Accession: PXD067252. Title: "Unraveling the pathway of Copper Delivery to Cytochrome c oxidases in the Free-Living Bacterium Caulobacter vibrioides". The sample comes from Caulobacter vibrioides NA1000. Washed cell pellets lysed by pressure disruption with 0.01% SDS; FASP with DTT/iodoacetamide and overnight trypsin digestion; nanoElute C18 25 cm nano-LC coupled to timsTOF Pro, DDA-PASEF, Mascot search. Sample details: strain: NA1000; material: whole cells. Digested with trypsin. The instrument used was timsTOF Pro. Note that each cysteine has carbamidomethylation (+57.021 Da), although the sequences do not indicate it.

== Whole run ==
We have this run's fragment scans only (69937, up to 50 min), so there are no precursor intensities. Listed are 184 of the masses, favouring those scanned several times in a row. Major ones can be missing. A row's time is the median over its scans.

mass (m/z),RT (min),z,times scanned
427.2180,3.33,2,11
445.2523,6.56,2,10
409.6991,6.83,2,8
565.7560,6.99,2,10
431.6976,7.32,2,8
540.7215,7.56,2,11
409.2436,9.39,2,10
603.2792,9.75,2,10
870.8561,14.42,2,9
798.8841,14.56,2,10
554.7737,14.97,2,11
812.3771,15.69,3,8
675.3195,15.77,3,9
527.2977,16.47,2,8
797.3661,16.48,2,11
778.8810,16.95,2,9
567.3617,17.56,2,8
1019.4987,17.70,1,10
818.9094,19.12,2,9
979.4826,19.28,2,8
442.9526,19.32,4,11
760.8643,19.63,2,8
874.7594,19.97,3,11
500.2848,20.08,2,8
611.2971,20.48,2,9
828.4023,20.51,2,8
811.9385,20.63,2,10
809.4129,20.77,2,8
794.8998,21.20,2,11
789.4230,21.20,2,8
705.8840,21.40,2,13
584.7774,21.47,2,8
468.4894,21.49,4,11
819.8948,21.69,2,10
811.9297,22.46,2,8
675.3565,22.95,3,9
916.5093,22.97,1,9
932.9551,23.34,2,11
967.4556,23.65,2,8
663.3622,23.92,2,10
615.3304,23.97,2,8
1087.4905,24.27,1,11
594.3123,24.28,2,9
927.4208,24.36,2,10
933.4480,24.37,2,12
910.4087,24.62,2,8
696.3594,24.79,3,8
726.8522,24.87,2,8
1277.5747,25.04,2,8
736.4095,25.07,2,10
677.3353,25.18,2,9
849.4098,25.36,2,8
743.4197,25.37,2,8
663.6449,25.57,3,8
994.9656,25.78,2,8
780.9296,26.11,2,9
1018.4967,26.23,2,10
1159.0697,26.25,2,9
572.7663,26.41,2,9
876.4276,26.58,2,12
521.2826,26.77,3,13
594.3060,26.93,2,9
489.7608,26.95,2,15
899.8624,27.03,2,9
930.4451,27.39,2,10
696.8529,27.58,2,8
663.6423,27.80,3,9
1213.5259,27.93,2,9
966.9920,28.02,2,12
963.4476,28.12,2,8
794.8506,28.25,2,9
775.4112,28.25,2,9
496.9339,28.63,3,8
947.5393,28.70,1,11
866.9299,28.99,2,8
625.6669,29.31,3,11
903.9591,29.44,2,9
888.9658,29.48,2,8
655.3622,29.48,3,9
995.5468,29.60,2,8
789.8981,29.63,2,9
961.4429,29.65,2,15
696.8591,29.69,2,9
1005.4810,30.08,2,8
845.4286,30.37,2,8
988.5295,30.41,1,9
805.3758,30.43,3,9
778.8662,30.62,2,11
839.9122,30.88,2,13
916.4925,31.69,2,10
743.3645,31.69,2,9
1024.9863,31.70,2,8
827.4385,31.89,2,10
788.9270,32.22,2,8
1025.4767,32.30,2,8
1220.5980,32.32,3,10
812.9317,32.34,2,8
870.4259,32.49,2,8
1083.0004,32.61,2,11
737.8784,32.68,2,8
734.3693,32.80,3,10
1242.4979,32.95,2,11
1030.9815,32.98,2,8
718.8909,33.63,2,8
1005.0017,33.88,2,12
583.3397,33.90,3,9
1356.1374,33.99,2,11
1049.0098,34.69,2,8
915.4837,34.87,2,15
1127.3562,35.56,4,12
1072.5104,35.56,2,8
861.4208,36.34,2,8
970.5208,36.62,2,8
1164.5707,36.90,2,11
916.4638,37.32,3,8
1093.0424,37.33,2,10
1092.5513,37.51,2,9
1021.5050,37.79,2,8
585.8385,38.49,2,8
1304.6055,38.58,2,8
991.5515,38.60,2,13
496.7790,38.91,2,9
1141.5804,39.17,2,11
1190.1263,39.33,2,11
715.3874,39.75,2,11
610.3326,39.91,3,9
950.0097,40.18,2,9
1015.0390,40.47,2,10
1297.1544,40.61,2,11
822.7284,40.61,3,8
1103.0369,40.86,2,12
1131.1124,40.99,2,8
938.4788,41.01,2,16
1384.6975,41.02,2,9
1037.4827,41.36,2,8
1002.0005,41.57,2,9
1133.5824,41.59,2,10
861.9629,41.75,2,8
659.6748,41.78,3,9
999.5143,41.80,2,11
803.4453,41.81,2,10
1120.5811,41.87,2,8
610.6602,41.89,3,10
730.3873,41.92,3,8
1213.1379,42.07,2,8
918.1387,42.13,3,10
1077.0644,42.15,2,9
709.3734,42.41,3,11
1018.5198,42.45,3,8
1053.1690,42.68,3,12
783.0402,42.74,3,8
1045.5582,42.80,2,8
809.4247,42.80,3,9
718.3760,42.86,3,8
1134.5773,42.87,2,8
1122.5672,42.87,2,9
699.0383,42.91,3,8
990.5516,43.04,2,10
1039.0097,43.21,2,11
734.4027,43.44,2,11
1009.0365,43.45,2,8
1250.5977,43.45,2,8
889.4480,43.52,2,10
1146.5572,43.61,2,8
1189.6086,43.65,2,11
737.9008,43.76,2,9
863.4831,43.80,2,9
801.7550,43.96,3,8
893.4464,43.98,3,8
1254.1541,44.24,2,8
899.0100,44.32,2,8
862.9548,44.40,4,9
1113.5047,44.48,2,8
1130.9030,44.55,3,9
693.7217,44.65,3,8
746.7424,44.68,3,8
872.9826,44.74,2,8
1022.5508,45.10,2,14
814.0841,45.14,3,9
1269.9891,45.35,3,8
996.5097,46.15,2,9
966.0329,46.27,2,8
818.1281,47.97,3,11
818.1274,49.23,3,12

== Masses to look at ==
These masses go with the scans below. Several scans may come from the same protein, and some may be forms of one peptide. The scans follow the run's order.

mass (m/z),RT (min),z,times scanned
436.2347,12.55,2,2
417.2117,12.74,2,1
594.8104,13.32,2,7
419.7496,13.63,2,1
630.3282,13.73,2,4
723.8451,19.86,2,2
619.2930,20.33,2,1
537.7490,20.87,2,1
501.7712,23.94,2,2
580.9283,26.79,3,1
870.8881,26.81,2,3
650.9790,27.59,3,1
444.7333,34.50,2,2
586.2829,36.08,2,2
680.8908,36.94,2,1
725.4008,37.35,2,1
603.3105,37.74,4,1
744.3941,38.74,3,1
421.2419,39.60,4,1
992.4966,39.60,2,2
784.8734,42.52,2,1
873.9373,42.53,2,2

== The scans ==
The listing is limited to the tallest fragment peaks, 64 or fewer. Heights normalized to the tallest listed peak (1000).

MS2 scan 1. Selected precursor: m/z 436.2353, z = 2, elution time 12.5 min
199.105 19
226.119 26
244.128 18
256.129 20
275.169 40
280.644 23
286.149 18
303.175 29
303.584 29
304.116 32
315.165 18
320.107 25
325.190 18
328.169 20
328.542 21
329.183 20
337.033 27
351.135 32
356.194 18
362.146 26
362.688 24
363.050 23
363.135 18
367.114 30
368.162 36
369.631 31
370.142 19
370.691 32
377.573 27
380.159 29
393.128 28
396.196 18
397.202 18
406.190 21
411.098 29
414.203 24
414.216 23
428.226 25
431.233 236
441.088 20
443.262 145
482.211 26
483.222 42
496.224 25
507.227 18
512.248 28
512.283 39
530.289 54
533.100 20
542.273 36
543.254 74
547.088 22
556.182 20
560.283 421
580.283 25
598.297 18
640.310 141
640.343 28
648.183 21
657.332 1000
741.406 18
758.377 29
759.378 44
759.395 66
Candidates:
- LTPEQQR: secure, 99%
Marked peaks:
199.105 19 = unknown
226.119 26 = unknown
244.128 18 = unknown
256.129 20 = unknown
275.169 40 = unknown
280.644 23 = y4^2+
286.149 18 = y2-NH3
303.175 29 = y2
303.584 29 = unknown
304.116 32 = unknown
315.165 18 = unknown
320.107 25 = unknown
325.190 18 = unknown
328.169 20 = unknown
328.542 21 = unknown
329.183 20 = unknown
337.033 27 = unknown
351.135 32 = unknown
356.194 18 = unknown
362.146 26 = unknown
362.688 24 = unknown
363.050 23 = unknown
363.135 18 = unknown
367.114 30 = unknown
368.162 36 = unknown
369.631 31 = unknown
370.142 19 = unknown
370.691 32 = y6-H2O^2+
377.573 27 = unknown
380.159 29 = unknown
393.128 28 = unknown
396.196 18 = unknown
397.202 18 = unknown
406.190 21 = unknown
411.098 29 = unknown
414.203 24 = y3-NH3
414.216 23 = unknown
428.226 25 = unknown
431.233 236 = y3
441.088 20 = unknown
443.262 145 = unknown
482.211 26 = unknown
483.222 42 = internal PEQQ
496.224 25 = unknown
507.227 18 = unknown
512.248 28 = unknown
512.283 39 = unknown
530.289 54 = unknown
533.100 20 = unknown
542.273 36 = y4-H2O
543.254 74 = y4-NH3
547.088 22 = unknown
556.182 20 = unknown
560.283 421 = y4
580.283 25 = unknown
598.297 18 = unknown
640.310 141 = y5-NH3
640.343 28 = unknown
648.183 21 = unknown
657.332 1000 = y5
741.406 18 = unknown
758.377 29 = y6
759.378 44 = unknown
759.395 66 = unknown

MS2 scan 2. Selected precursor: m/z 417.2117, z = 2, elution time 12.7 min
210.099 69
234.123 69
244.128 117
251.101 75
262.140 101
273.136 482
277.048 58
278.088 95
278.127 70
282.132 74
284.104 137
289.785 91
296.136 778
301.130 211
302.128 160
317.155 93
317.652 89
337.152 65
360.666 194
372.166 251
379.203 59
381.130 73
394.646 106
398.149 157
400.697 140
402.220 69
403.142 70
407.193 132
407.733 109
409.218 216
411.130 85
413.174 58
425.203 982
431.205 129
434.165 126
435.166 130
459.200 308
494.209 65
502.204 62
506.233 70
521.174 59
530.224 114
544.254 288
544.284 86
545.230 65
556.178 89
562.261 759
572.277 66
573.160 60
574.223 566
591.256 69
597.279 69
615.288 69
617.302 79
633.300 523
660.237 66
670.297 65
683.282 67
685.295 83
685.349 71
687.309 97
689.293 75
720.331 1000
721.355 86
Candidates:
- LSAHYDK: secure, 99%
Marked peaks:
210.099 69 = unknown
234.123 69 = unknown
244.128 117 = y2-H2O
251.101 75 = unknown
262.140 101 = y2
273.136 482 = internal HY-CO
277.048 58 = unknown
278.088 95 = unknown
278.127 70 = internal SAH-H2O
282.132 74 = unknown
284.104 137 = unknown
289.785 91 = unknown
296.136 778 = internal SAH
301.130 211 = internal HY
302.128 160 = unknown
317.155 93 = y5^2+
317.652 89 = unknown
337.152 65 = unknown
360.666 194 = y6^2+
372.166 251 = internal AHY
379.203 59 = unknown
381.130 73 = unknown
394.646 106 = unknown
398.149 157 = unknown
400.697 140 = unknown
402.220 69 = unknown
403.142 70 = unknown
407.193 132 = y3-H2O
407.733 109 = unknown
409.218 216 = b4
411.130 85 = unknown
413.174 58 = unknown
425.203 982 = y3
431.205 129 = unknown
434.165 126 = unknown
435.166 130 = unknown
459.200 308 = internal SAHY
494.209 65 = unknown
502.204 62 = unknown
506.233 70 = unknown
521.174 59 = unknown
530.224 114 = unknown
544.254 288 = y4-H2O
544.284 86 = a5
545.230 65 = y4-NH3
556.178 89 = unknown
562.261 759 = y4
572.277 66 = b5
573.160 60 = unknown
574.223 566 = unknown
591.256 69 = unknown
597.279 69 = unknown
615.288 69 = y5-H2O
617.302 79 = unknown
633.300 523 = y5
660.237 66 = unknown
670.297 65 = unknown
683.282 67 = unknown
685.295 83 = unknown
685.349 71 = unknown
687.309 97 = b6
689.293 75 = unknown
720.331 1000 = y6
721.355 86 = unknown

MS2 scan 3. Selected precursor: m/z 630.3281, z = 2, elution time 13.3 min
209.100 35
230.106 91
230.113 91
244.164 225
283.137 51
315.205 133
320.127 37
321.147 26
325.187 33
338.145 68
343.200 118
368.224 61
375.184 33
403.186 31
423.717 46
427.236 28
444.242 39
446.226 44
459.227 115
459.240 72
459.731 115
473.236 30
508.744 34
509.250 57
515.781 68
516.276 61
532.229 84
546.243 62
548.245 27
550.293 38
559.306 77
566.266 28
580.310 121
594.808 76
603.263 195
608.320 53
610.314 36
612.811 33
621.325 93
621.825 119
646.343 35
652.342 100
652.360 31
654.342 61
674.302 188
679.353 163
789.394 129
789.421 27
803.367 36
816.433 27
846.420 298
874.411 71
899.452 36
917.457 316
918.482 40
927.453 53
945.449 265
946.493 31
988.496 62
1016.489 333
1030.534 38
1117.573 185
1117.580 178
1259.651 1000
Candidates:
- AASLAGHAHEAPK: secure, 99%
Marked peaks:
209.100 35 = unknown
230.106 91 = unknown
230.113 91 = b3
244.164 225 = y2
283.137 51 = unknown
315.205 133 = y3
320.127 37 = unknown
321.147 26 = unknown
325.187 33 = b4-H2O
338.145 68 = internal AHE
343.200 118 = b4
368.224 61 = unknown
375.184 33 = unknown
403.186 31 = internal GHAH
423.717 46 = y8^2+
427.236 28 = unknown
444.242 39 = y4
446.226 44 = unknown
459.227 115 = y9^2+
459.240 72 = unknown
459.731 115 = y9^2+ isotope
473.236 30 = b10^2+
508.744 34 = b11^2+
509.250 57 = unknown
515.781 68 = y10^2+
516.276 61 = unknown
532.229 84 = unknown
546.243 62 = unknown
548.245 27 = unknown
550.293 38 = y11-H2O^2+
559.306 77 = unknown
566.266 28 = unknown
580.310 121 = unknown
594.808 76 = y12^2+
603.263 195 = unknown
608.320 53 = b7
610.314 36 = unknown
612.811 33 = unknown
621.325 93 = prec-H2O^2+
621.825 119 = prec-NH3^2+
646.343 35 = unknown
652.342 100 = y6
652.360 31 = unknown
654.342 61 = unknown
674.302 188 = unknown
679.353 163 = b8
789.394 129 = y7
789.421 27 = unknown
803.367 36 = unknown
816.433 27 = unknown
846.420 298 = y8
874.411 71 = unknown
899.452 36 = y9-H2O
917.457 316 = y9
918.482 40 = unknown
927.453 53 = b10-H2O
945.449 265 = b10
946.493 31 = unknown
988.496 62 = a11
1016.489 333 = b11
1030.534 38 = y10
1117.573 185 = y11
1117.580 178 = unknown
1259.651 1000 = prec

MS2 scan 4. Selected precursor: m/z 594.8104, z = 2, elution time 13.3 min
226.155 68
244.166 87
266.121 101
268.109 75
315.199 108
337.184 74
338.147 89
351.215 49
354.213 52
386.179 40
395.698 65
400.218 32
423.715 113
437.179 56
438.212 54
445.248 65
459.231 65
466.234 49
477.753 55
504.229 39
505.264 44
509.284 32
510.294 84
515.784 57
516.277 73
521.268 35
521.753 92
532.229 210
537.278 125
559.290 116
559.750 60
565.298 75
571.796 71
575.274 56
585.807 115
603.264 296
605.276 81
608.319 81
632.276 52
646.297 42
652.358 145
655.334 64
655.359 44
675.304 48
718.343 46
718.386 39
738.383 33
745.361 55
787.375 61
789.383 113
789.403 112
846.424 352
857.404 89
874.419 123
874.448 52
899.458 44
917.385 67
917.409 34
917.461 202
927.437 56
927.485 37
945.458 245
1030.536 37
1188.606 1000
Against scan 3, this peptide measures about 71.04 Da lighter. Recurring here: scan 3's y3, y7, y8, y8^2+, y9, y9^2+, y10 and y10^2+. Shifted by that mass, divided by the ion's charge: scan 3's b7 to 537.28 (b6 here), b8 to 608.32 (b7 here), b10 to 874.42 (b9 here), b11 to 945.46 (b10 here), y12^2+ to 559.29 (y11^2+ here).
Candidates:
- ASLAGHAHEAPK: secure, 99%
Marked peaks:
226.155 68 = y2-H2O
244.166 87 = y2
266.121 101 = unknown
268.109 75 = unknown
315.199 108 = y3
337.184 74 = unknown
338.147 89 = internal AHE
351.215 49 = unknown
354.213 52 = unknown
386.179 40 = unknown
395.698 65 = unknown
400.218 32 = b5
423.715 113 = y8^2+
437.179 56 = unknown
438.212 54 = unknown
445.248 65 = unknown
459.231 65 = y9^2+
466.234 49 = unknown
477.753 55 = unknown
504.229 39 = unknown
505.264 44 = unknown
509.284 32 = a6
510.294 84 = unknown
515.784 57 = y10^2+
516.277 73 = unknown
521.268 35 = unknown
521.753 92 = b11^2+
532.229 210 = unknown
537.278 125 = b6
559.290 116 = y11^2+
559.750 60 = unknown
565.298 75 = unknown
571.796 71 = unknown
575.274 56 = unknown
585.807 115 = prec-H2O^2+
603.264 296 = unknown
605.276 81 = unknown
608.319 81 = b7
632.276 52 = unknown
646.297 42 = unknown
652.358 145 = unknown
655.334 64 = unknown
655.359 44 = unknown
675.304 48 = unknown
718.343 46 = unknown
718.386 39 = unknown
738.383 33 = unknown
745.361 55 = b8
787.375 61 = unknown
789.383 113 = unknown
789.403 112 = y7
846.424 352 = y8
857.404 89 = unknown
874.419 123 = b9
874.448 52 = unknown
899.458 44 = y9-H2O
917.385 67 = unknown
917.409 34 = unknown
917.461 202 = y9
927.437 56 = b10-H2O
927.485 37 = unknown
945.458 245 = b10
1030.536 37 = y10
1188.606 1000 = prec

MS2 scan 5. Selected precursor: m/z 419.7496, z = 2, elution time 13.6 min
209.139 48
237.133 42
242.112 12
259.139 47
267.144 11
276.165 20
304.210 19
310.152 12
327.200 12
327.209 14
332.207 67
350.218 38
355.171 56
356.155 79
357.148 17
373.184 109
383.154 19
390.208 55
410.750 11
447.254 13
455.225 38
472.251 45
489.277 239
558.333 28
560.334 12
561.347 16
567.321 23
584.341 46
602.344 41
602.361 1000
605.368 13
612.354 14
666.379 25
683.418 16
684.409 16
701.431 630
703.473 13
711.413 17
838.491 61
Candidates:
- HVIVNTR: secure, 99%
Marked peaks:
209.139 48 = a2
237.133 42 = b2
242.112 12 = unknown
259.139 47 = y2-NH3
267.144 11 = unknown
276.165 20 = y2
304.210 19 = unknown
310.152 12 = unknown
327.200 12 = internal IVN
327.209 14 = unknown
332.207 67 = b3-H2O
350.218 38 = b3
355.171 56 = unknown
356.155 79 = unknown
357.148 17 = unknown
373.184 109 = y3-NH3
383.154 19 = unknown
390.208 55 = y3
410.750 11 = unknown
447.254 13 = unknown
455.225 38 = unknown
472.251 45 = y4-NH3
489.277 239 = y4
558.333 28 = unknown
560.334 12 = unknown
561.347 16 = unknown
567.321 23 = unknown
584.341 46 = unknown
602.344 41 = unknown
602.361 1000 = y5
605.368 13 = unknown
612.354 14 = unknown
666.379 25 = unknown
683.418 16 = y6-H2O
684.409 16 = y6-NH3
701.431 630 = y6
703.473 13 = unknown
711.413 17 = unknown
838.491 61 = prec

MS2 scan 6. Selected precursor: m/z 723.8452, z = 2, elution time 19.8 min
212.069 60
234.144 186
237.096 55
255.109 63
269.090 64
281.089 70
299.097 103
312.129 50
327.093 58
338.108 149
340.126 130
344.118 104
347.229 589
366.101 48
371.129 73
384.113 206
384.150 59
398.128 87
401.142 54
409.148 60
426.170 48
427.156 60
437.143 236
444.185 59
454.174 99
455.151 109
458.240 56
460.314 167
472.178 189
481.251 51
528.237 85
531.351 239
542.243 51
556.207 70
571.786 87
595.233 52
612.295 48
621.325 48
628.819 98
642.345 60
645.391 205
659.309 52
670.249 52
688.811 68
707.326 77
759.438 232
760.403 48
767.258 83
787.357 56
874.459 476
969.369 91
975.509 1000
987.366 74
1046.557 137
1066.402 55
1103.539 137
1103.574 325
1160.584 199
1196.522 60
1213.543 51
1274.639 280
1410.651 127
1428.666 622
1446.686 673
Candidates:
- GDNGGATDNNAIISK: secure, 99%
Marked peaks:
212.069 60 = unknown
234.144 186 = y2
237.096 55 = unknown
255.109 63 = unknown
269.090 64 = b3-H2O
281.089 70 = unknown
299.097 103 = unknown
312.129 50 = unknown
327.093 58 = b4-NH3
338.108 149 = unknown
340.126 130 = unknown
344.118 104 = b4
347.229 589 = y3
366.101 48 = unknown
371.129 73 = unknown
384.113 206 = b5-NH3
384.150 59 = unknown
398.128 87 = unknown
401.142 54 = b5
409.148 60 = unknown
426.170 48 = unknown
427.156 60 = unknown
437.143 236 = unknown
444.185 59 = a6
454.174 99 = b6-H2O
455.151 109 = b6-NH3
458.240 56 = unknown
460.314 167 = y4
472.178 189 = b6
481.251 51 = unknown
528.237 85 = unknown
531.351 239 = y5
542.243 51 = unknown
556.207 70 = b7-NH3
571.786 87 = y12-H2O^2+
595.233 52 = unknown
612.295 48 = unknown
621.325 48 = unknown
628.819 98 = y13-H2O^2+
642.345 60 = unknown
645.391 205 = y6
659.309 52 = unknown
670.249 52 = b8-H2O
688.811 68 = unknown
707.326 77 = unknown
759.438 232 = y7
760.403 48 = unknown
767.258 83 = unknown
787.357 56 = unknown
874.459 476 = y8
969.369 91 = b11-H2O
975.509 1000 = y9
987.366 74 = b11
1046.557 137 = y10
1066.402 55 = unknown
1103.539 137 = unknown
1103.574 325 = y11
1160.584 199 = y12
1196.522 60 = b13-NH3
1213.543 51 = b13
1274.639 280 = y13
1410.651 127 = unknown
1428.666 622 = unknown
1446.686 673 = prec

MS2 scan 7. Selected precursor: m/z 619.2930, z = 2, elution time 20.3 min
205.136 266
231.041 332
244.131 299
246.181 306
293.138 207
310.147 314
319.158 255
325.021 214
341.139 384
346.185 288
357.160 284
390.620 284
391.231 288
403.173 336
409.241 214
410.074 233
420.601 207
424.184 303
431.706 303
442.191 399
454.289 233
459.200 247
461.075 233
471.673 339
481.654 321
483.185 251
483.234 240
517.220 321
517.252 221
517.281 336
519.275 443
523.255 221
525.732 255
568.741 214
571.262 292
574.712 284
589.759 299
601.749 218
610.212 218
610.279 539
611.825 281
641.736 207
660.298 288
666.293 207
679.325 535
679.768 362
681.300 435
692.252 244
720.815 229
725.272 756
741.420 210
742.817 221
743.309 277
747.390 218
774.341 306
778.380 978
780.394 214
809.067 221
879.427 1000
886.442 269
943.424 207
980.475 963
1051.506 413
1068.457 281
Candidates:
- DAATTVCTVN[Deamidated]GK: probable, 95%
Marked peaks:
205.136 266 = unknown
231.041 332 = unknown
244.131 299 = internal AAT
246.181 306 = unknown
293.138 207 = unknown
310.147 314 = unknown
319.158 255 = y3
325.021 214 = unknown
341.139 384 = b4-H2O
346.185 288 = unknown
357.160 284 = unknown
390.620 284 = unknown
391.231 288 = unknown
403.173 336 = unknown
409.241 214 = unknown
410.074 233 = unknown
420.601 207 = unknown
424.184 303 = unknown
431.706 303 = y8-NH3^2+
442.191 399 = b5-H2O
454.289 233 = unknown
459.200 247 = unknown
461.075 233 = unknown
471.673 339 = unknown
481.654 321 = unknown
483.185 251 = unknown
483.234 240 = unknown
517.220 321 = unknown
517.252 221 = y10-H2O^2+
517.281 336 = unknown
519.275 443 = y5
523.255 221 = unknown
525.732 255 = unknown
568.741 214 = unknown
571.262 292 = unknown
574.712 284 = unknown
589.759 299 = unknown
601.749 218 = unknown
610.212 218 = unknown
610.279 539 = prec-H2O^2+
611.825 281 = unknown
641.736 207 = unknown
660.298 288 = unknown
666.293 207 = unknown
679.325 535 = unknown
679.768 362 = unknown
681.300 435 = unknown
692.252 244 = unknown
720.815 229 = unknown
725.272 756 = unknown
741.420 210 = unknown
742.817 221 = unknown
743.309 277 = unknown
747.390 218 = unknown
774.341 306 = unknown
778.380 978 = y7
780.394 214 = unknown
809.067 221 = unknown
879.427 1000 = y8
886.442 269 = unknown
943.424 207 = unknown
980.475 963 = y9
1051.506 413 = y10
1068.457 281 = unknown

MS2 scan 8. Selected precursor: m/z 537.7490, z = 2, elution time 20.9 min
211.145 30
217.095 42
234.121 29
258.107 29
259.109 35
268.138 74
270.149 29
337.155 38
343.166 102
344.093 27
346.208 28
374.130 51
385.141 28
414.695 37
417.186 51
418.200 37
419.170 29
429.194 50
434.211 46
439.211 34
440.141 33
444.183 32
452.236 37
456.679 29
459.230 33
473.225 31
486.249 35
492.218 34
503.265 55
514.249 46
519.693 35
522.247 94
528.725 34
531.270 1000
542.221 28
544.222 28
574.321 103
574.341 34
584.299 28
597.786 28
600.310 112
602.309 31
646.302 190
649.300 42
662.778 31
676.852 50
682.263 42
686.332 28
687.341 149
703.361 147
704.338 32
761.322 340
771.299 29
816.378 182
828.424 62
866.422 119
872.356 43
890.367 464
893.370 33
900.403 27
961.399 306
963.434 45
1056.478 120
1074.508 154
Candidates:
- LAEDDPMQR: secure, 99%
Marked peaks:
211.145 30 = unknown
217.095 42 = unknown
234.121 29 = unknown
258.107 29 = unknown
259.109 35 = unknown
268.138 74 = unknown
270.149 29 = unknown
337.155 38 = unknown
343.166 102 = unknown
344.093 27 = unknown
346.208 28 = unknown
374.130 51 = unknown
385.141 28 = unknown
414.695 37 = unknown
417.186 51 = y3-NH3
418.200 37 = unknown
419.170 29 = unknown
429.194 50 = b4
434.211 46 = y3
439.211 34 = unknown
440.141 33 = unknown
444.183 32 = unknown
452.236 37 = unknown
456.679 29 = unknown
459.230 33 = unknown
473.225 31 = unknown
486.249 35 = unknown
492.218 34 = unknown
503.265 55 = unknown
514.249 46 = y4-NH3
519.693 35 = unknown
522.247 94 = unknown
528.725 34 = unknown
531.270 1000 = y4
542.221 28 = unknown
544.222 28 = b5
574.321 103 = unknown
574.341 34 = unknown
584.299 28 = unknown
597.786 28 = unknown
600.310 112 = unknown
602.309 31 = unknown
646.302 190 = y5
649.300 42 = unknown
662.778 31 = unknown
676.852 50 = unknown
682.263 42 = unknown
686.332 28 = unknown
687.341 149 = unknown
703.361 147 = unknown
704.338 32 = unknown
761.322 340 = y6
771.299 29 = unknown
816.378 182 = unknown
828.424 62 = unknown
866.422 119 = unknown
872.356 43 = y7-H2O
890.367 464 = y7
893.370 33 = unknown
900.403 27 = unknown
961.399 306 = y8
963.434 45 = unknown
1056.478 120 = unknown
1074.508 154 = unknown

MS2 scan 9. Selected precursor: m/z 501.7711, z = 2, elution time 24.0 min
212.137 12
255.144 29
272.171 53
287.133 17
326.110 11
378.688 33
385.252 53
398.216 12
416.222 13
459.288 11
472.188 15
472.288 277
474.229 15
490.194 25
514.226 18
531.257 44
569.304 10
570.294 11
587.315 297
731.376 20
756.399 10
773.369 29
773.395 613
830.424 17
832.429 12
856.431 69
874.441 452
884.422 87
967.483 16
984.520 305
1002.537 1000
Candidates:
- KTWDSLPR: secure, 99%
Marked peaks:
212.137 12 = b2-H2O
255.144 29 = y2-NH3
272.171 53 = y2
287.133 17 = unknown
326.110 11 = unknown
378.688 33 = y6-NH3^2+
385.252 53 = y3
398.216 12 = b3-H2O
416.222 13 = unknown
459.288 11 = unknown
472.188 15 = unknown
472.288 277 = y4
474.229 15 = unknown
490.194 25 = internal TWDS
514.226 18 = b4-NH3
531.257 44 = b4
569.304 10 = y5-H2O
570.294 11 = y5-NH3
587.315 297 = y5
731.376 20 = b6
756.399 10 = unknown
773.369 29 = unknown
773.395 613 = y6
830.424 17 = unknown
832.429 12 = unknown
856.431 69 = y7-H2O
874.441 452 = y7
884.422 87 = unknown
967.483 16 = unknown
984.520 305 = unknown
1002.537 1000 = prec

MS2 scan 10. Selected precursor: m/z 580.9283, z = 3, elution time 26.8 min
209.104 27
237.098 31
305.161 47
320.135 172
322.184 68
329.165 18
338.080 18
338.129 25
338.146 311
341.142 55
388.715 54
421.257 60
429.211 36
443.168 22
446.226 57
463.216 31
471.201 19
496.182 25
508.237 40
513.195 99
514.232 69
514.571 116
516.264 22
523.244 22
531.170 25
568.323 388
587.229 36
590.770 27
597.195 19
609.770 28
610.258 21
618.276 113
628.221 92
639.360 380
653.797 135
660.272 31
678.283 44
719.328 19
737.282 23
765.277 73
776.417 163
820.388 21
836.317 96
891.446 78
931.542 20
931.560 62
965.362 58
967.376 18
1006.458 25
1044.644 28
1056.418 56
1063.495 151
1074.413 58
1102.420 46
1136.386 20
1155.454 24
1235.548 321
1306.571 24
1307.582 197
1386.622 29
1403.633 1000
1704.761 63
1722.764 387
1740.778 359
Candidates:
- EAHPAGDGDDHAFVFR: secure, 99%
Marked peaks:
209.104 27 = internal AH
237.098 31 = unknown
305.161 47 = y2-NH3
320.135 172 = b3-H2O
322.184 68 = y2
329.165 18 = unknown
338.080 18 = unknown
338.129 25 = unknown
338.146 311 = b3
341.142 55 = internal PAGD
388.715 54 = y6^2+
421.257 60 = y3
429.211 36 = unknown
443.168 22 = unknown
446.226 57 = y7^2+
463.216 31 = unknown
471.201 19 = internal DHAF
496.182 25 = unknown
508.237 40 = unknown
513.195 99 = internal PAGDGD
514.232 69 = y14^3+
514.571 116 = y14^3+ isotope
516.264 22 = unknown
523.244 22 = y9-H2O^2+
531.170 25 = unknown
568.323 388 = y4
587.229 36 = b12^2+
590.770 27 = unknown
597.195 19 = unknown
609.770 28 = y11-NH3^2+
610.258 21 = unknown
618.276 113 = y11^2+
628.221 92 = unknown
639.360 380 = y5
653.797 135 = y12^2+
660.272 31 = b7-H2O
678.283 44 = b7
719.328 19 = unknown
737.282 23 = unknown
765.277 73 = unknown
776.417 163 = y6
820.388 21 = unknown
836.317 96 = unknown
891.446 78 = y7
931.542 20 = unknown
931.560 62 = unknown
965.362 58 = b10
967.376 18 = unknown
1006.458 25 = y8
1044.644 28 = unknown
1056.418 56 = unknown
1063.495 151 = y9
1074.413 58 = unknown
1102.420 46 = b11
1136.386 20 = unknown
1155.454 24 = b12-H2O
1235.548 321 = y11
1306.571 24 = y12
1307.582 197 = unknown
1386.622 29 = y13-NH3
1403.633 1000 = y13
1704.761 63 = unknown
1722.764 387 = unknown
1740.778 359 = prec

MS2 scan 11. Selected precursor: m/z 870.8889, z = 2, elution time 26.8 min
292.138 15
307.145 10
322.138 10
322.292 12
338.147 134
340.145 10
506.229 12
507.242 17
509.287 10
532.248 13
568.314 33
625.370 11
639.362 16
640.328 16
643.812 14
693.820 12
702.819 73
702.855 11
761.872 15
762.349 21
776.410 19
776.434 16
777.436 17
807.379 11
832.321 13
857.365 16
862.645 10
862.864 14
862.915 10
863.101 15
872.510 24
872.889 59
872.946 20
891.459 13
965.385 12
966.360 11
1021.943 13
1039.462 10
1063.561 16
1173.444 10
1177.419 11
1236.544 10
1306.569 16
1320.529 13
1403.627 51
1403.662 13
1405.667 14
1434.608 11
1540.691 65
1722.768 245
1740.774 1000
Same neutral mass as scan 10, at another charge and at about the same time. The peaks in common include scan 10's b3, y4, y5, y6, y7, y12 and y13.
Candidates:
- EAHPAGDGDDHAFVFR: secure, 99%
Marked peaks:
292.138 15 = unknown
307.145 10 = unknown
322.138 10 = unknown
322.292 12 = unknown
338.147 134 = b3
340.145 10 = unknown
506.229 12 = b5
507.242 17 = unknown
509.287 10 = unknown
532.248 13 = y9^2+
568.314 33 = y4
625.370 11 = unknown
639.362 16 = y5
640.328 16 = unknown
643.812 14 = unknown
693.820 12 = y13-NH3^2+
702.819 73 = unknown
702.855 11 = unknown
761.872 15 = unknown
762.349 21 = y14-NH3^2+
776.410 19 = y6
776.434 16 = unknown
777.436 17 = unknown
807.379 11 = unknown
832.321 13 = b9-H2O
857.365 16 = unknown
862.645 10 = unknown
862.864 14 = unknown
862.915 10 = unknown
863.101 15 = unknown
872.510 24 = unknown
872.889 59 = unknown
872.946 20 = unknown
891.459 13 = y7
965.385 12 = unknown
966.360 11 = unknown
1021.943 13 = unknown
1039.462 10 = unknown
1063.561 16 = unknown
1173.444 10 = b12
1177.419 11 = unknown
1236.544 10 = unknown
1306.569 16 = y12
1320.529 13 = b13
1403.627 51 = y13
1403.662 13 = unknown
1405.667 14 = unknown
1434.608 11 = unknown
1540.691 65 = y14
1722.768 245 = unknown
1740.774 1000 = unknown

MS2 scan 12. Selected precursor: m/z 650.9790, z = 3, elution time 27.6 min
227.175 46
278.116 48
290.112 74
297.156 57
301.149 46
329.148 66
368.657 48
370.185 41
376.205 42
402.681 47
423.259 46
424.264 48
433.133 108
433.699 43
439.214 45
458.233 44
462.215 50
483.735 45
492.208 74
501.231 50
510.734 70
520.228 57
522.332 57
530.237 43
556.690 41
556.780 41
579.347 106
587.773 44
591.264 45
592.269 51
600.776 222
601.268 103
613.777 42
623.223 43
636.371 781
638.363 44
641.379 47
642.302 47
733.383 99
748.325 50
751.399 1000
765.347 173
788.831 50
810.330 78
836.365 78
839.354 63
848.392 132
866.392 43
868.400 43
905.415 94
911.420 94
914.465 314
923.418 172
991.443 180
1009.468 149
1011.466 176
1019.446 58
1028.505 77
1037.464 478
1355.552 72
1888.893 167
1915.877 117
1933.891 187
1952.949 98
Candidates:
- IINHDDGTGNYDGGVYLK: secure, 99%
Marked peaks:
227.175 46 = b2
278.116 48 = internal NY
290.112 74 = unknown
297.156 57 = b5^2+
301.149 46 = unknown
329.148 66 = internal DGGV
368.657 48 = unknown
370.185 41 = unknown
376.205 42 = y7^2+
402.681 47 = unknown
423.259 46 = y3
424.264 48 = unknown
433.133 108 = unknown
433.699 43 = b8^2+
439.214 45 = unknown
458.233 44 = unknown
462.215 50 = b9^2+
483.735 45 = unknown
492.208 74 = unknown
501.231 50 = unknown
510.734 70 = unknown
520.228 57 = unknown
522.332 57 = y4
530.237 43 = unknown
556.690 41 = unknown
556.780 41 = unknown
579.347 106 = y5
587.773 44 = unknown
591.264 45 = unknown
592.269 51 = unknown
600.776 222 = b11^2+
601.268 103 = unknown
613.777 42 = y12-NH3^2+
623.223 43 = unknown
636.371 781 = y6
638.363 44 = unknown
641.379 47 = unknown
642.302 47 = unknown
733.383 99 = y7-H2O
748.325 50 = b7-NH3
751.399 1000 = y7
765.347 173 = b7
788.831 50 = unknown
810.330 78 = unknown
836.365 78 = unknown
839.354 63 = unknown
848.392 132 = b8-H2O
866.392 43 = b8
868.400 43 = unknown
905.415 94 = b9-H2O
911.420 94 = unknown
914.465 314 = y8
923.418 172 = b9
991.443 180 = unknown
1009.468 149 = a10
1011.466 176 = y9-NH3
1019.446 58 = b10-H2O
1028.505 77 = y9
1037.464 478 = b10
1355.552 72 = b13-NH3
1888.893 167 = unknown
1915.877 117 = unknown
1933.891 187 = unknown
1952.949 98 = unknown

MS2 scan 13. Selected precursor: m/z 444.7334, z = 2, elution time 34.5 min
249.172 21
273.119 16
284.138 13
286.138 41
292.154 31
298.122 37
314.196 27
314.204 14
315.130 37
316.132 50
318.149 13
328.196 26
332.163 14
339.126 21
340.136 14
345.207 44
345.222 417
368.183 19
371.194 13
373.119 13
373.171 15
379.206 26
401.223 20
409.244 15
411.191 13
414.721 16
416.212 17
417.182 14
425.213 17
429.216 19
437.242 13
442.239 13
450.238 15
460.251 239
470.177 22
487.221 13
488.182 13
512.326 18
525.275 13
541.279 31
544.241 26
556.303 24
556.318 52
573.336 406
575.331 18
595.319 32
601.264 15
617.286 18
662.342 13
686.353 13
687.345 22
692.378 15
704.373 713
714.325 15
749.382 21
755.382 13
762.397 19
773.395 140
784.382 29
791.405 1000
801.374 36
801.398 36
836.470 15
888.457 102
Candidates:
- PSMIDGIR: secure, 99%
Marked peaks:
249.172 21 = unknown
273.119 16 = unknown
284.138 13 = unknown
286.138 41 = internal IDG
292.154 31 = unknown
298.122 37 = b3-H2O
314.196 27 = unknown
314.204 14 = unknown
315.130 37 = unknown
316.132 50 = b3
318.149 13 = unknown
328.196 26 = y3-NH3
332.163 14 = internal SMI
339.126 21 = unknown
340.136 14 = unknown
345.207 44 = unknown
345.222 417 = y3
368.183 19 = unknown
371.194 13 = unknown
373.119 13 = unknown
373.171 15 = unknown
379.206 26 = unknown
401.223 20 = a4
409.244 15 = unknown
411.191 13 = unknown
414.721 16 = unknown
416.212 17 = unknown
417.182 14 = internal MIDG
425.213 17 = unknown
429.216 19 = b4
437.242 13 = unknown
442.239 13 = y4-H2O
450.238 15 = unknown
460.251 239 = y4
470.177 22 = unknown
487.221 13 = unknown
488.182 13 = unknown
512.326 18 = unknown
525.275 13 = unknown
541.279 31 = unknown
544.241 26 = b5
556.303 24 = y5-NH3
556.318 52 = unknown
573.336 406 = y5
575.331 18 = unknown
595.319 32 = unknown
601.264 15 = b6
617.286 18 = unknown
662.342 13 = unknown
686.353 13 = unknown
687.345 22 = y6-NH3
692.378 15 = unknown
704.373 713 = y6
714.325 15 = unknown
749.382 21 = unknown
755.382 13 = unknown
762.397 19 = unknown
773.395 140 = y7-H2O
784.382 29 = unknown
791.405 1000 = y7
801.374 36 = unknown
801.398 36 = unknown
836.470 15 = unknown
888.457 102 = prec

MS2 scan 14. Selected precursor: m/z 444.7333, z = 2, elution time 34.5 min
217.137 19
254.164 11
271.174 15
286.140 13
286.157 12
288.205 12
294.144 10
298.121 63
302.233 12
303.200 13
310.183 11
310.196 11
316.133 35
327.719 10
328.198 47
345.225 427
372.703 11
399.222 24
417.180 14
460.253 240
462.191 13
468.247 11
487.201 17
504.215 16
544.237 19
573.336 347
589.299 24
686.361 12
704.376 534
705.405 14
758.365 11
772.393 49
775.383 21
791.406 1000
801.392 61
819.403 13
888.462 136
The same precursor as scan 13 and at about the same time. Shared peaks include that scan's b3, y3, y4, y5, y6 and y7.
Candidates:
- PSMIDGIR: secure, 99%
Marked peaks:
217.137 19 = unknown
254.164 11 = unknown
271.174 15 = y2-NH3
286.140 13 = internal IDG
286.157 12 = unknown
288.205 12 = y2
294.144 10 = unknown
298.121 63 = b3-H2O
302.233 12 = unknown
303.200 13 = unknown
310.183 11 = unknown
310.196 11 = unknown
316.133 35 = b3
327.719 10 = unknown
328.198 47 = y3-NH3
345.225 427 = y3
372.703 11 = unknown
399.222 24 = internal IDGI
417.180 14 = internal MIDG
460.253 240 = y4
462.191 13 = unknown
468.247 11 = unknown
487.201 17 = unknown
504.215 16 = unknown
544.237 19 = unknown
573.336 347 = y5
589.299 24 = unknown
686.361 12 = y6-H2O
704.376 534 = y6
705.405 14 = unknown
758.365 11 = unknown
772.393 49 = unknown
775.383 21 = unknown
791.406 1000 = y7
801.392 61 = unknown
819.403 13 = unknown
888.462 136 = prec

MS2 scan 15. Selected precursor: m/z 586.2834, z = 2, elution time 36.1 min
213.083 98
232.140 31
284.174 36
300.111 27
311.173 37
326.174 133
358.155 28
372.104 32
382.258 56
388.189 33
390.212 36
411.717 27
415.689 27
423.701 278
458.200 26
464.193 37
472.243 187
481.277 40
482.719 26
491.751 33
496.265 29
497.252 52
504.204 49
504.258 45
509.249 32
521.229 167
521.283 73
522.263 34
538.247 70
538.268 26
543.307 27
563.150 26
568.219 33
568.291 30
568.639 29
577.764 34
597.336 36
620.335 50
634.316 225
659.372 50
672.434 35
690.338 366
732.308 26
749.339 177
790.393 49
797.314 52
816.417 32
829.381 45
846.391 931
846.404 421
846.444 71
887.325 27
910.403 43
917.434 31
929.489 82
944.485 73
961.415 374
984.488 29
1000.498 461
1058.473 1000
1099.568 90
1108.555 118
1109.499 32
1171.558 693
Candidates:
- LPDPDICWR: secure, 99%
Marked peaks:
213.083 98 = unknown
232.140 31 = unknown
284.174 36 = unknown
300.111 27 = unknown
311.173 37 = unknown
326.174 133 = b3
358.155 28 = unknown
372.104 32 = unknown
382.258 56 = unknown
388.189 33 = unknown
390.212 36 = unknown
411.717 27 = unknown
415.689 27 = unknown
423.701 278 = y6^2+
458.200 26 = unknown
464.193 37 = unknown
472.243 187 = unknown
481.277 40 = unknown
482.719 26 = unknown
491.751 33 = unknown
496.265 29 = unknown
497.252 52 = unknown
504.204 49 = y3-NH3
504.258 45 = unknown
509.249 32 = unknown
521.229 167 = y3
521.283 73 = unknown
522.263 34 = unknown
538.247 70 = b5
538.268 26 = unknown
543.307 27 = unknown
563.150 26 = unknown
568.219 33 = unknown
568.291 30 = unknown
568.639 29 = unknown
577.764 34 = prec-NH3^2+
597.336 36 = unknown
620.335 50 = unknown
634.316 225 = y4
659.372 50 = unknown
672.434 35 = unknown
690.338 366 = unknown
732.308 26 = y5-NH3
749.339 177 = y5
790.393 49 = unknown
797.314 52 = unknown
816.417 32 = unknown
829.381 45 = y6-NH3
846.391 931 = y6
846.404 421 = unknown
846.444 71 = unknown
887.325 27 = unknown
910.403 43 = unknown
917.434 31 = unknown
929.489 82 = unknown
944.485 73 = unknown
961.415 374 = y7
984.488 29 = unknown
1000.498 461 = unknown
1058.473 1000 = y8
1099.568 90 = unknown
1108.555 118 = unknown
1109.499 32 = unknown
1171.558 693 = prec

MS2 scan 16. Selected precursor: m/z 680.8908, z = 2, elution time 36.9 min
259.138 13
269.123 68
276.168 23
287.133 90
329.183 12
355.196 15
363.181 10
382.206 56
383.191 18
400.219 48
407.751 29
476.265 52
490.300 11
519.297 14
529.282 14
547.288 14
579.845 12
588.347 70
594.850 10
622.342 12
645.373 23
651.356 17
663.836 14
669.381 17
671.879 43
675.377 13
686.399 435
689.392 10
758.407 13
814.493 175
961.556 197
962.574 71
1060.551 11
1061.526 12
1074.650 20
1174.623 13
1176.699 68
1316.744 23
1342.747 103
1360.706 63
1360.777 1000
Candidates:
- ANTLFKPIIMGR: secure, 99%
Marked peaks:
259.138 13 = a3
269.123 68 = b3-H2O
276.168 23 = internal FK
287.133 90 = b3
329.183 12 = b6-H2O^2+
355.196 15 = unknown
363.181 10 = y3
382.206 56 = b4-H2O
383.191 18 = b4-NH3
400.219 48 = b4
407.751 29 = y7^2+
476.265 52 = y4
490.300 11 = internal TLFK
519.297 14 = unknown
529.282 14 = b5-H2O
547.288 14 = b5
579.845 12 = y10-NH3^2+
588.347 70 = y10^2+
594.850 10 = unknown
622.342 12 = unknown
645.373 23 = y11^2+
651.356 17 = unknown
663.836 14 = unknown
669.381 17 = y6-NH3
671.879 43 = prec-H2O^2+
675.377 13 = b6
686.399 435 = y6
689.392 10 = unknown
758.407 13 = unknown
814.493 175 = y7
961.556 197 = y8
962.574 71 = unknown
1060.551 11 = unknown
1061.526 12 = unknown
1074.650 20 = y9
1174.623 13 = unknown
1176.699 68 = unknown
1316.744 23 = unknown
1342.747 103 = unknown
1360.706 63 = unknown
1360.777 1000 = prec

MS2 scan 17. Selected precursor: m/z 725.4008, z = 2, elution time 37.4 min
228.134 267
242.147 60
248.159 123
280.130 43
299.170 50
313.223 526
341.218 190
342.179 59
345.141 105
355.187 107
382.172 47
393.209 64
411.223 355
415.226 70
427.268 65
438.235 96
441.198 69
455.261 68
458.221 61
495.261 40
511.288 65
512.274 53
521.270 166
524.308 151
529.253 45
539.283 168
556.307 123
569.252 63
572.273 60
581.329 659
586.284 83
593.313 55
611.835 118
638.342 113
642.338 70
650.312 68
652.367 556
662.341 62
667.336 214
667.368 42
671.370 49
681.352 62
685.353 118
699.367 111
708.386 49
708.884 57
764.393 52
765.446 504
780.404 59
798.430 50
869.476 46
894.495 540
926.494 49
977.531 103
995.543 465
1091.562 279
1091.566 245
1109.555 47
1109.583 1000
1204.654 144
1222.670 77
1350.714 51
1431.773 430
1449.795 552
Candidates:
- VGAINTELAGLYTK: secure, 99%
Marked peaks:
228.134 267 = b3
242.147 60 = unknown
248.159 123 = y2
280.130 43 = unknown
299.170 50 = internal AIN
313.223 526 = a4
341.218 190 = b4
342.179 59 = unknown
345.141 105 = internal NTE
355.187 107 = unknown
382.172 47 = unknown
393.209 64 = y3-H2O
411.223 355 = y3
415.226 70 = unknown
427.268 65 = a5
438.235 96 = b5-NH3
441.198 69 = unknown
455.261 68 = b5
458.221 61 = internal INTE
495.261 40 = unknown
511.288 65 = unknown
512.274 53 = unknown
521.270 166 = unknown
524.308 151 = y4
529.253 45 = unknown
539.283 168 = b6-NH3
556.307 123 = b6
569.252 63 = unknown
572.273 60 = unknown
581.329 659 = y5
586.284 83 = unknown
593.313 55 = unknown
611.835 118 = y11^2+
638.342 113 = y12-H2O^2+
642.338 70 = unknown
650.312 68 = unknown
652.367 556 = y6
662.341 62 = unknown
667.336 214 = b7-H2O
667.368 42 = unknown
671.370 49 = unknown
681.352 62 = unknown
685.353 118 = b7
699.367 111 = unknown
708.386 49 = unknown
708.884 57 = unknown
764.393 52 = unknown
765.446 504 = y7
780.404 59 = unknown
798.430 50 = b8
869.476 46 = b9
894.495 540 = y8
926.494 49 = b10
977.531 103 = y9-H2O
995.543 465 = y9
1091.562 279 = unknown
1091.566 245 = y10-H2O
1109.555 47 = unknown
1109.583 1000 = y10
1204.654 144 = y11-H2O
1222.670 77 = y11
1350.714 51 = y13
1431.773 430 = unknown
1449.795 552 = prec

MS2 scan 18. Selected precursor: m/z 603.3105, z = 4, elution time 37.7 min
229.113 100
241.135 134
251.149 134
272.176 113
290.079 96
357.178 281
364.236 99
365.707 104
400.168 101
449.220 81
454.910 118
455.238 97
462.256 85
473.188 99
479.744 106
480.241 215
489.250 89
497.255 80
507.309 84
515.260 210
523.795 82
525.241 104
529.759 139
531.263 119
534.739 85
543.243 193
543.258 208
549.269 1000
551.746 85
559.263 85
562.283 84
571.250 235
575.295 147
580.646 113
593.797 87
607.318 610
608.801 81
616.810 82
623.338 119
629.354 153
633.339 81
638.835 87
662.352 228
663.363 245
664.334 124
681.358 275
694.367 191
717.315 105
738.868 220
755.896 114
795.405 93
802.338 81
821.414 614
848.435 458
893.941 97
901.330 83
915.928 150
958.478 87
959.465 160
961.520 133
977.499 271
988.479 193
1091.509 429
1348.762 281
Candidates:
- LHLAGDVDIDPDKFEREELAK: probable, 90%
Marked peaks:
229.113 100 = unknown
241.135 134 = unknown
251.149 134 = b2
272.176 113 = unknown
290.079 96 = unknown
357.178 281 = unknown
364.236 99 = b3
365.707 104 = unknown
400.168 101 = unknown
449.220 81 = unknown
454.910 118 = unknown
455.238 97 = unknown
462.256 85 = unknown
473.188 99 = unknown
479.744 106 = unknown
480.241 215 = unknown
489.250 89 = unknown
497.255 80 = unknown
507.309 84 = unknown
515.260 210 = unknown
523.795 82 = unknown
525.241 104 = unknown
529.759 139 = unknown
531.263 119 = unknown
534.739 85 = unknown
543.243 193 = unknown
543.258 208 = unknown
549.269 1000 = unknown
551.746 85 = unknown
559.263 85 = unknown
562.283 84 = unknown
571.250 235 = unknown
575.295 147 = unknown
580.646 113 = unknown
593.797 87 = unknown
607.318 610 = b6
608.801 81 = unknown
616.810 82 = unknown
623.338 119 = unknown
629.354 153 = unknown
633.339 81 = unknown
638.835 87 = unknown
662.352 228 = unknown
663.363 245 = unknown
664.334 124 = unknown
681.358 275 = y11^2+
694.367 191 = unknown
717.315 105 = unknown
738.868 220 = y12^2+
755.896 114 = unknown
795.405 93 = y13^2+
802.338 81 = unknown
821.414 614 = b8
848.435 458 = unknown
893.941 97 = y15-NH3^2+
901.330 83 = unknown
915.928 150 = unknown
958.478 87 = unknown
959.465 160 = unknown
961.520 133 = unknown
977.499 271 = unknown
988.479 193 = y17^2+
1091.509 429 = unknown
1348.762 281 = unknown
Likely co-fragmented peptide: LDQWLCEKL/2 at m/z 602.80, with b3 = 357.18; b4 = 543.26; y4 = 549.27; y5 = 662.35; y6 = 848.44; y8 = 1091.51

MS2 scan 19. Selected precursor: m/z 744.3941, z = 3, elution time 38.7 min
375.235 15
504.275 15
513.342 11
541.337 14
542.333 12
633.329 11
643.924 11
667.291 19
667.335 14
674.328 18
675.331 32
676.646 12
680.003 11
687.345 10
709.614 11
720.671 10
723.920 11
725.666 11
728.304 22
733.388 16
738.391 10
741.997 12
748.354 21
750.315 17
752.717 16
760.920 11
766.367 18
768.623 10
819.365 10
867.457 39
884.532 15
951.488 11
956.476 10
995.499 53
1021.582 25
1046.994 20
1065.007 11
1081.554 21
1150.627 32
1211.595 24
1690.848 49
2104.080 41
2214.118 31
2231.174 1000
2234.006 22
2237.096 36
Candidates:
- KLEGIPVFHEDVTVYEVTR: secure, 99%
Marked peaks:
375.235 15 = y3
504.275 15 = y4
513.342 11 = a5
541.337 14 = b5
542.333 12 = unknown
633.329 11 = b11^2+
643.924 11 = unknown
667.291 19 = unknown
667.335 14 = y5
674.328 18 = y11^2+
675.331 32 = unknown
676.646 12 = unknown
680.003 11 = unknown
687.345 10 = unknown
709.614 11 = unknown
720.671 10 = unknown
723.920 11 = unknown
725.666 11 = unknown
728.304 22 = unknown
733.388 16 = b13^2+
738.391 10 = prec-H2O^3+
741.997 12 = unknown
748.354 21 = unknown
750.315 17 = unknown
752.717 16 = unknown
760.920 11 = unknown
766.367 18 = unknown
768.623 10 = unknown
819.365 10 = unknown
867.457 39 = y7
884.532 15 = b8
951.488 11 = unknown
956.476 10 = unknown
995.499 53 = y17^2+
1021.582 25 = b9
1046.994 20 = unknown
1065.007 11 = unknown
1081.554 21 = y9
1150.627 32 = b10
1211.595 24 = unknown
1690.848 49 = y14
2104.080 41 = unknown
2214.118 31 = unknown
2231.174 1000 = prec
2234.006 22 = unknown
2237.096 36 = unknown

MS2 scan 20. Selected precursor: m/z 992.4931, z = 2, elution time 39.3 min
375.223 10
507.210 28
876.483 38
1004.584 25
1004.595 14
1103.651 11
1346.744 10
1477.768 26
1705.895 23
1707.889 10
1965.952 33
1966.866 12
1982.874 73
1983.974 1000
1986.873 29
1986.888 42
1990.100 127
Candidates:
- YDLDMNEVKPYLQLDK: probable, 90%
Marked peaks:
375.223 10 = y3
507.210 28 = b4
876.483 38 = y7
1004.584 25 = y8
1004.595 14 = unknown
1103.651 11 = y9
1346.744 10 = y11
1477.768 26 = y12
1705.895 23 = y14
1707.889 10 = unknown
1965.952 33 = unknown
1966.866 12 = unknown
1982.874 73 = unknown
1983.974 1000 = prec
1986.873 29 = unknown
1986.888 42 = unknown
1990.100 127 = unknown

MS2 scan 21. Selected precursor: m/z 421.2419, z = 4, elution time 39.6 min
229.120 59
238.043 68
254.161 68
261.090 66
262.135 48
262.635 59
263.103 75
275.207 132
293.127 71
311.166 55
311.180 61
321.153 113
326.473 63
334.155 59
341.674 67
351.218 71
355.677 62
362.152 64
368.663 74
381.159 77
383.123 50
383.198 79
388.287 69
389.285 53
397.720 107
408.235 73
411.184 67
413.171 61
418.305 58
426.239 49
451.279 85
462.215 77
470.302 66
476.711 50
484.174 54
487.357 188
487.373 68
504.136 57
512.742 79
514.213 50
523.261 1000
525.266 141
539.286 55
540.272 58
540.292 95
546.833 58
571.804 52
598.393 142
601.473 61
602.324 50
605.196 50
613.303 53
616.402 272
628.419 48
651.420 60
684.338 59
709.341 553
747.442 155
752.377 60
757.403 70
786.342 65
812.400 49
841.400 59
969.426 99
Candidates:
- LLPRPGDWMEVLKK: probable, 90%
Marked peaks:
229.120 59 = unknown
238.043 68 = unknown
254.161 68 = unknown
261.090 66 = unknown
262.135 48 = unknown
262.635 59 = unknown
263.103 75 = unknown
275.207 132 = y2
293.127 71 = unknown
311.166 55 = unknown
311.180 61 = unknown
321.153 113 = unknown
326.473 63 = unknown
334.155 59 = unknown
341.674 67 = unknown
351.218 71 = unknown
355.677 62 = unknown
362.152 64 = unknown
368.663 74 = unknown
381.159 77 = unknown
383.123 50 = unknown
383.198 79 = unknown
388.287 69 = y3
389.285 53 = unknown
397.720 107 = unknown
408.235 73 = unknown
411.184 67 = unknown
413.171 61 = unknown
418.305 58 = unknown
426.239 49 = unknown
451.279 85 = unknown
462.215 77 = unknown
470.302 66 = unknown
476.711 50 = unknown
484.174 54 = unknown
487.357 188 = y4
487.373 68 = unknown
504.136 57 = unknown
512.742 79 = unknown
514.213 50 = unknown
523.261 1000 = unknown
525.266 141 = b9-NH3^2+
539.286 55 = unknown
540.272 58 = unknown
540.292 95 = unknown
546.833 58 = unknown
571.804 52 = unknown
598.393 142 = y5-H2O
601.473 61 = unknown
602.324 50 = unknown
605.196 50 = unknown
613.303 53 = unknown
616.402 272 = y5
628.419 48 = unknown
651.420 60 = unknown
684.338 59 = unknown
709.341 553 = unknown
747.442 155 = y6
752.377 60 = unknown
757.403 70 = unknown
786.342 65 = unknown
812.400 49 = unknown
841.400 59 = unknown
969.426 99 = unknown

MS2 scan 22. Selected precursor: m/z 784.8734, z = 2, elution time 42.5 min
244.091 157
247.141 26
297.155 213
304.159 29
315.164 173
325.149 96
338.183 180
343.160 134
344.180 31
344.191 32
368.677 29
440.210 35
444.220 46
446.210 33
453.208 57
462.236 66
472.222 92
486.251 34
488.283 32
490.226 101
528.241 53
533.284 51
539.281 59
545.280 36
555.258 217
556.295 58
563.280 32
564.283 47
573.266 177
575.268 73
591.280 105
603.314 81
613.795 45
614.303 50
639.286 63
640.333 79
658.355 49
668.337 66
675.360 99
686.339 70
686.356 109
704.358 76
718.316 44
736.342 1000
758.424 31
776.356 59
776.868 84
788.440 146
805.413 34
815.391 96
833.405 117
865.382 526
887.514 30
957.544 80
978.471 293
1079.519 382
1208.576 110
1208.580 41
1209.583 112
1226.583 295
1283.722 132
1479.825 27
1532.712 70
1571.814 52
Candidates:
- EGGVFTLEPWDYR: secure, 99%
Marked peaks:
244.091 157 = b3
247.141 26 = unknown
297.155 213 = unknown
304.159 29 = unknown
315.164 173 = a4
325.149 96 = b4-H2O
338.183 180 = y2
343.160 134 = b4
344.180 31 = internal TLE
344.191 32 = unknown
368.677 29 = unknown
440.210 35 = unknown
444.220 46 = unknown
446.210 33 = unknown
453.208 57 = y3
462.236 66 = a5
472.222 92 = b5-H2O
486.251 34 = unknown
488.283 32 = unknown
490.226 101 = b5
528.241 53 = unknown
533.284 51 = unknown
539.281 59 = unknown
545.280 36 = unknown
555.258 217 = unknown
556.295 58 = unknown
563.280 32 = a6
564.283 47 = unknown
573.266 177 = b6-H2O
575.268 73 = unknown
591.280 105 = b6
603.314 81 = unknown
613.795 45 = y9^2+
614.303 50 = y9^2+ isotope
639.286 63 = y4
640.333 79 = unknown
658.355 49 = unknown
668.337 66 = unknown
675.360 99 = unknown
686.339 70 = unknown
686.356 109 = b7-H2O
704.358 76 = b7
718.316 44 = unknown
736.342 1000 = y5
758.424 31 = unknown
776.356 59 = prec-NH3^2+
776.868 84 = unknown
788.440 146 = unknown
805.413 34 = a8
815.391 96 = b8-H2O
833.405 117 = b8
865.382 526 = y6
887.514 30 = unknown
957.544 80 = unknown
978.471 293 = y7
1079.519 382 = y8
1208.576 110 = y9-H2O
1208.580 41 = unknown
1209.583 112 = y9-H2O isotope
1226.583 295 = y9
1283.722 132 = unknown
1479.825 27 = unknown
1532.712 70 = unknown
1571.814 52 = unknown

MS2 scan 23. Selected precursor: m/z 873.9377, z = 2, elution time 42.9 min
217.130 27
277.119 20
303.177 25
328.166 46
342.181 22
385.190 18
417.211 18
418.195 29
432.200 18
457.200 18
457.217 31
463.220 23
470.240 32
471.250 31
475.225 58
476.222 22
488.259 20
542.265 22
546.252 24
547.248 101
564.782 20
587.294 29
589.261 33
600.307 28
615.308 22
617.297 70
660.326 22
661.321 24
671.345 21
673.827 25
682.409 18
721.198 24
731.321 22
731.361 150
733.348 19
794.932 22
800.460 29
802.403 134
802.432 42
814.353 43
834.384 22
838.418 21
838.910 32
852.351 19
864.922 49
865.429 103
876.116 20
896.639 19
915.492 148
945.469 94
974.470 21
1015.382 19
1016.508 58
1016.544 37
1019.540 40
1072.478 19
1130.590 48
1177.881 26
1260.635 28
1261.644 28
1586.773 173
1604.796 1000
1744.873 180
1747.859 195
Candidates:
- AAPTFENTIAALEDAGR: secure, 99%
Marked peaks:
217.130 27 = unknown
277.119 20 = internal FE
303.177 25 = y3
328.166 46 = unknown
342.181 22 = unknown
385.190 18 = unknown
417.211 18 = internal APTF
418.195 29 = unknown
432.200 18 = unknown
457.200 18 = unknown
457.217 31 = unknown
463.220 23 = unknown
470.240 32 = b5-H2O
471.250 31 = unknown
475.225 58 = unknown
476.222 22 = unknown
488.259 20 = b5
542.265 22 = unknown
546.252 24 = unknown
547.248 101 = y5
564.782 20 = unknown
587.294 29 = unknown
589.261 33 = internal PTFEN
600.307 28 = unknown
615.308 22 = unknown
617.297 70 = b6
660.326 22 = y6
661.321 24 = unknown
671.345 21 = unknown
673.827 25 = unknown
682.409 18 = unknown
721.198 24 = unknown
731.321 22 = b7
731.361 150 = y7
733.348 19 = unknown
794.932 22 = unknown
800.460 29 = unknown
802.403 134 = y8
802.432 42 = unknown
814.353 43 = unknown
834.384 22 = unknown
838.418 21 = y16^2+
838.910 32 = unknown
852.351 19 = unknown
864.922 49 = prec-H2O^2+
865.429 103 = prec-NH3^2+
876.116 20 = unknown
896.639 19 = unknown
915.492 148 = y9
945.469 94 = b9
974.470 21 = unknown
1015.382 19 = unknown
1016.508 58 = b10
1016.544 37 = y10
1019.540 40 = unknown
1072.478 19 = unknown
1130.590 48 = y11
1177.881 26 = unknown
1260.635 28 = unknown
1261.644 28 = unknown
1586.773 173 = y15-H2O
1604.796 1000 = y15
1744.873 180 = unknown
1747.859 195 = unknown

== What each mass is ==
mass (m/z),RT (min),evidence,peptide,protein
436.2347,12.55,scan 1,LTPEQQR,Peptidyl-dipeptidase DCP (A0A0H3CG38)
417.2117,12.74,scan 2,LSAHYDK,Peptidyl-dipeptidase DCP (A0A0H3CG38)
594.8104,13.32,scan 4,ASLAGHAHEAPK,Thiol:disulfide interchange protein DsbD (A0A0H3C693)
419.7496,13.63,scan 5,HVIVNTR,Peptidyl-dipeptidase DCP (A0A0H3CG38)
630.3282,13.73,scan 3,AASLAGHAHEAPK,Thiol:disulfide interchange protein DsbD (A0A0H3C693)
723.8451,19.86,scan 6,GDNGGATDNNAIISK,Peptidyl-dipeptidase DCP (A0A0H3CG38)
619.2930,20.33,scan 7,DAATTVCTVN[Deamidated]GK,UrcA family protein (A0A0H3IA78)
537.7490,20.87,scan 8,LAEDDPMQR,Uncharacterized protein (A0A0H3CAC3)
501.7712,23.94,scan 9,KTWDSLPR,Dihydrofolate reductase (A0A0H3C9U0)
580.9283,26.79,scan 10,EAHPAGDGDDHAFVFR,Dihydrofolate reductase (A0A0H3C9U0)
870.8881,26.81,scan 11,EAHPAGDGDDHAFVFR,Dihydrofolate reductase (A0A0H3C9U0)
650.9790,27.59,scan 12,IINHDDGTGNYDGGVYLK,Uncharacterized protein (A0A0H3CAC3)
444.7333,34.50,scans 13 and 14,PSMIDGIR,Uncharacterized protein (A0A0H3CAC3)
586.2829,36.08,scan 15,LPDPDICWR,Uncharacterized protein (A0A0H3CAC3)
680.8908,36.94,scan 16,ANTLFKPIIMGR,Dihydrofolate reductase (A0A0H3C9U0)
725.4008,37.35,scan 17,VGAINTELAGLYTK,Peptidyl-dipeptidase DCP (A0A0H3CG38)
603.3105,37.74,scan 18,LHLAGDVDIDPDKFEREELAK,Peptidyl-dipeptidase DCP (A0A0H3CG38)
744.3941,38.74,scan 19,KLEGIPVFHEDVTVYEVTR,Peptidyl-dipeptidase DCP (A0A0H3CG38)
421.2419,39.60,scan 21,LLPRPGDWMEVLKK,Thiol:disulfide interchange protein DsbD (A0A0H3C693)
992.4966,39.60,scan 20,YDLDMNEVKPYLQLDK,Peptidyl-dipeptidase DCP (A0A0H3CG38)
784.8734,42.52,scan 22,EGGVFTLEPWDYR,Peptidyl-dipeptidase DCP (A0A0H3CG38)
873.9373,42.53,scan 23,AAPTFENTIAALEDAGR,Peptidyl-dipeptidase DCP (A0A0H3CG38)

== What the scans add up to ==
- Scans 1, 2, 5, 6, 17, 18, 19, 20, 22 and 23: 10 peptides of Peptidyl-dipeptidase DCP (CCNA_03816, A0A0H3CG38). These scans cover residues 77-93, 125-131, 154-160, 184-197, 241-247, 274-288, 350-362, 373-388, 407-425 and 584-604 of its 708 residues.
- Scans 3, 4 and 21: 3 peptides of Thiol:disulfide interchange protein DsbD (CCNA_00217, A0A0H3C693). These scans cover residues 333-345 and 491-504 of its 716 residues.
- Scans 8, 12, 13, 14 and 15: 4 peptides of Uncharacterized protein (CCNA_01801, A0A0H3CAC3). These scans cover residues 2-10, 13-20, 73-90 and 101-109 of its 150 residues.
- Scans 9, 10, 11 and 16: 3 peptides of Dihydrofolate reductase (CCNA_02210, A0A0H3C9U0). These scans cover residues 37-56 and 151-166 of its 171 residues.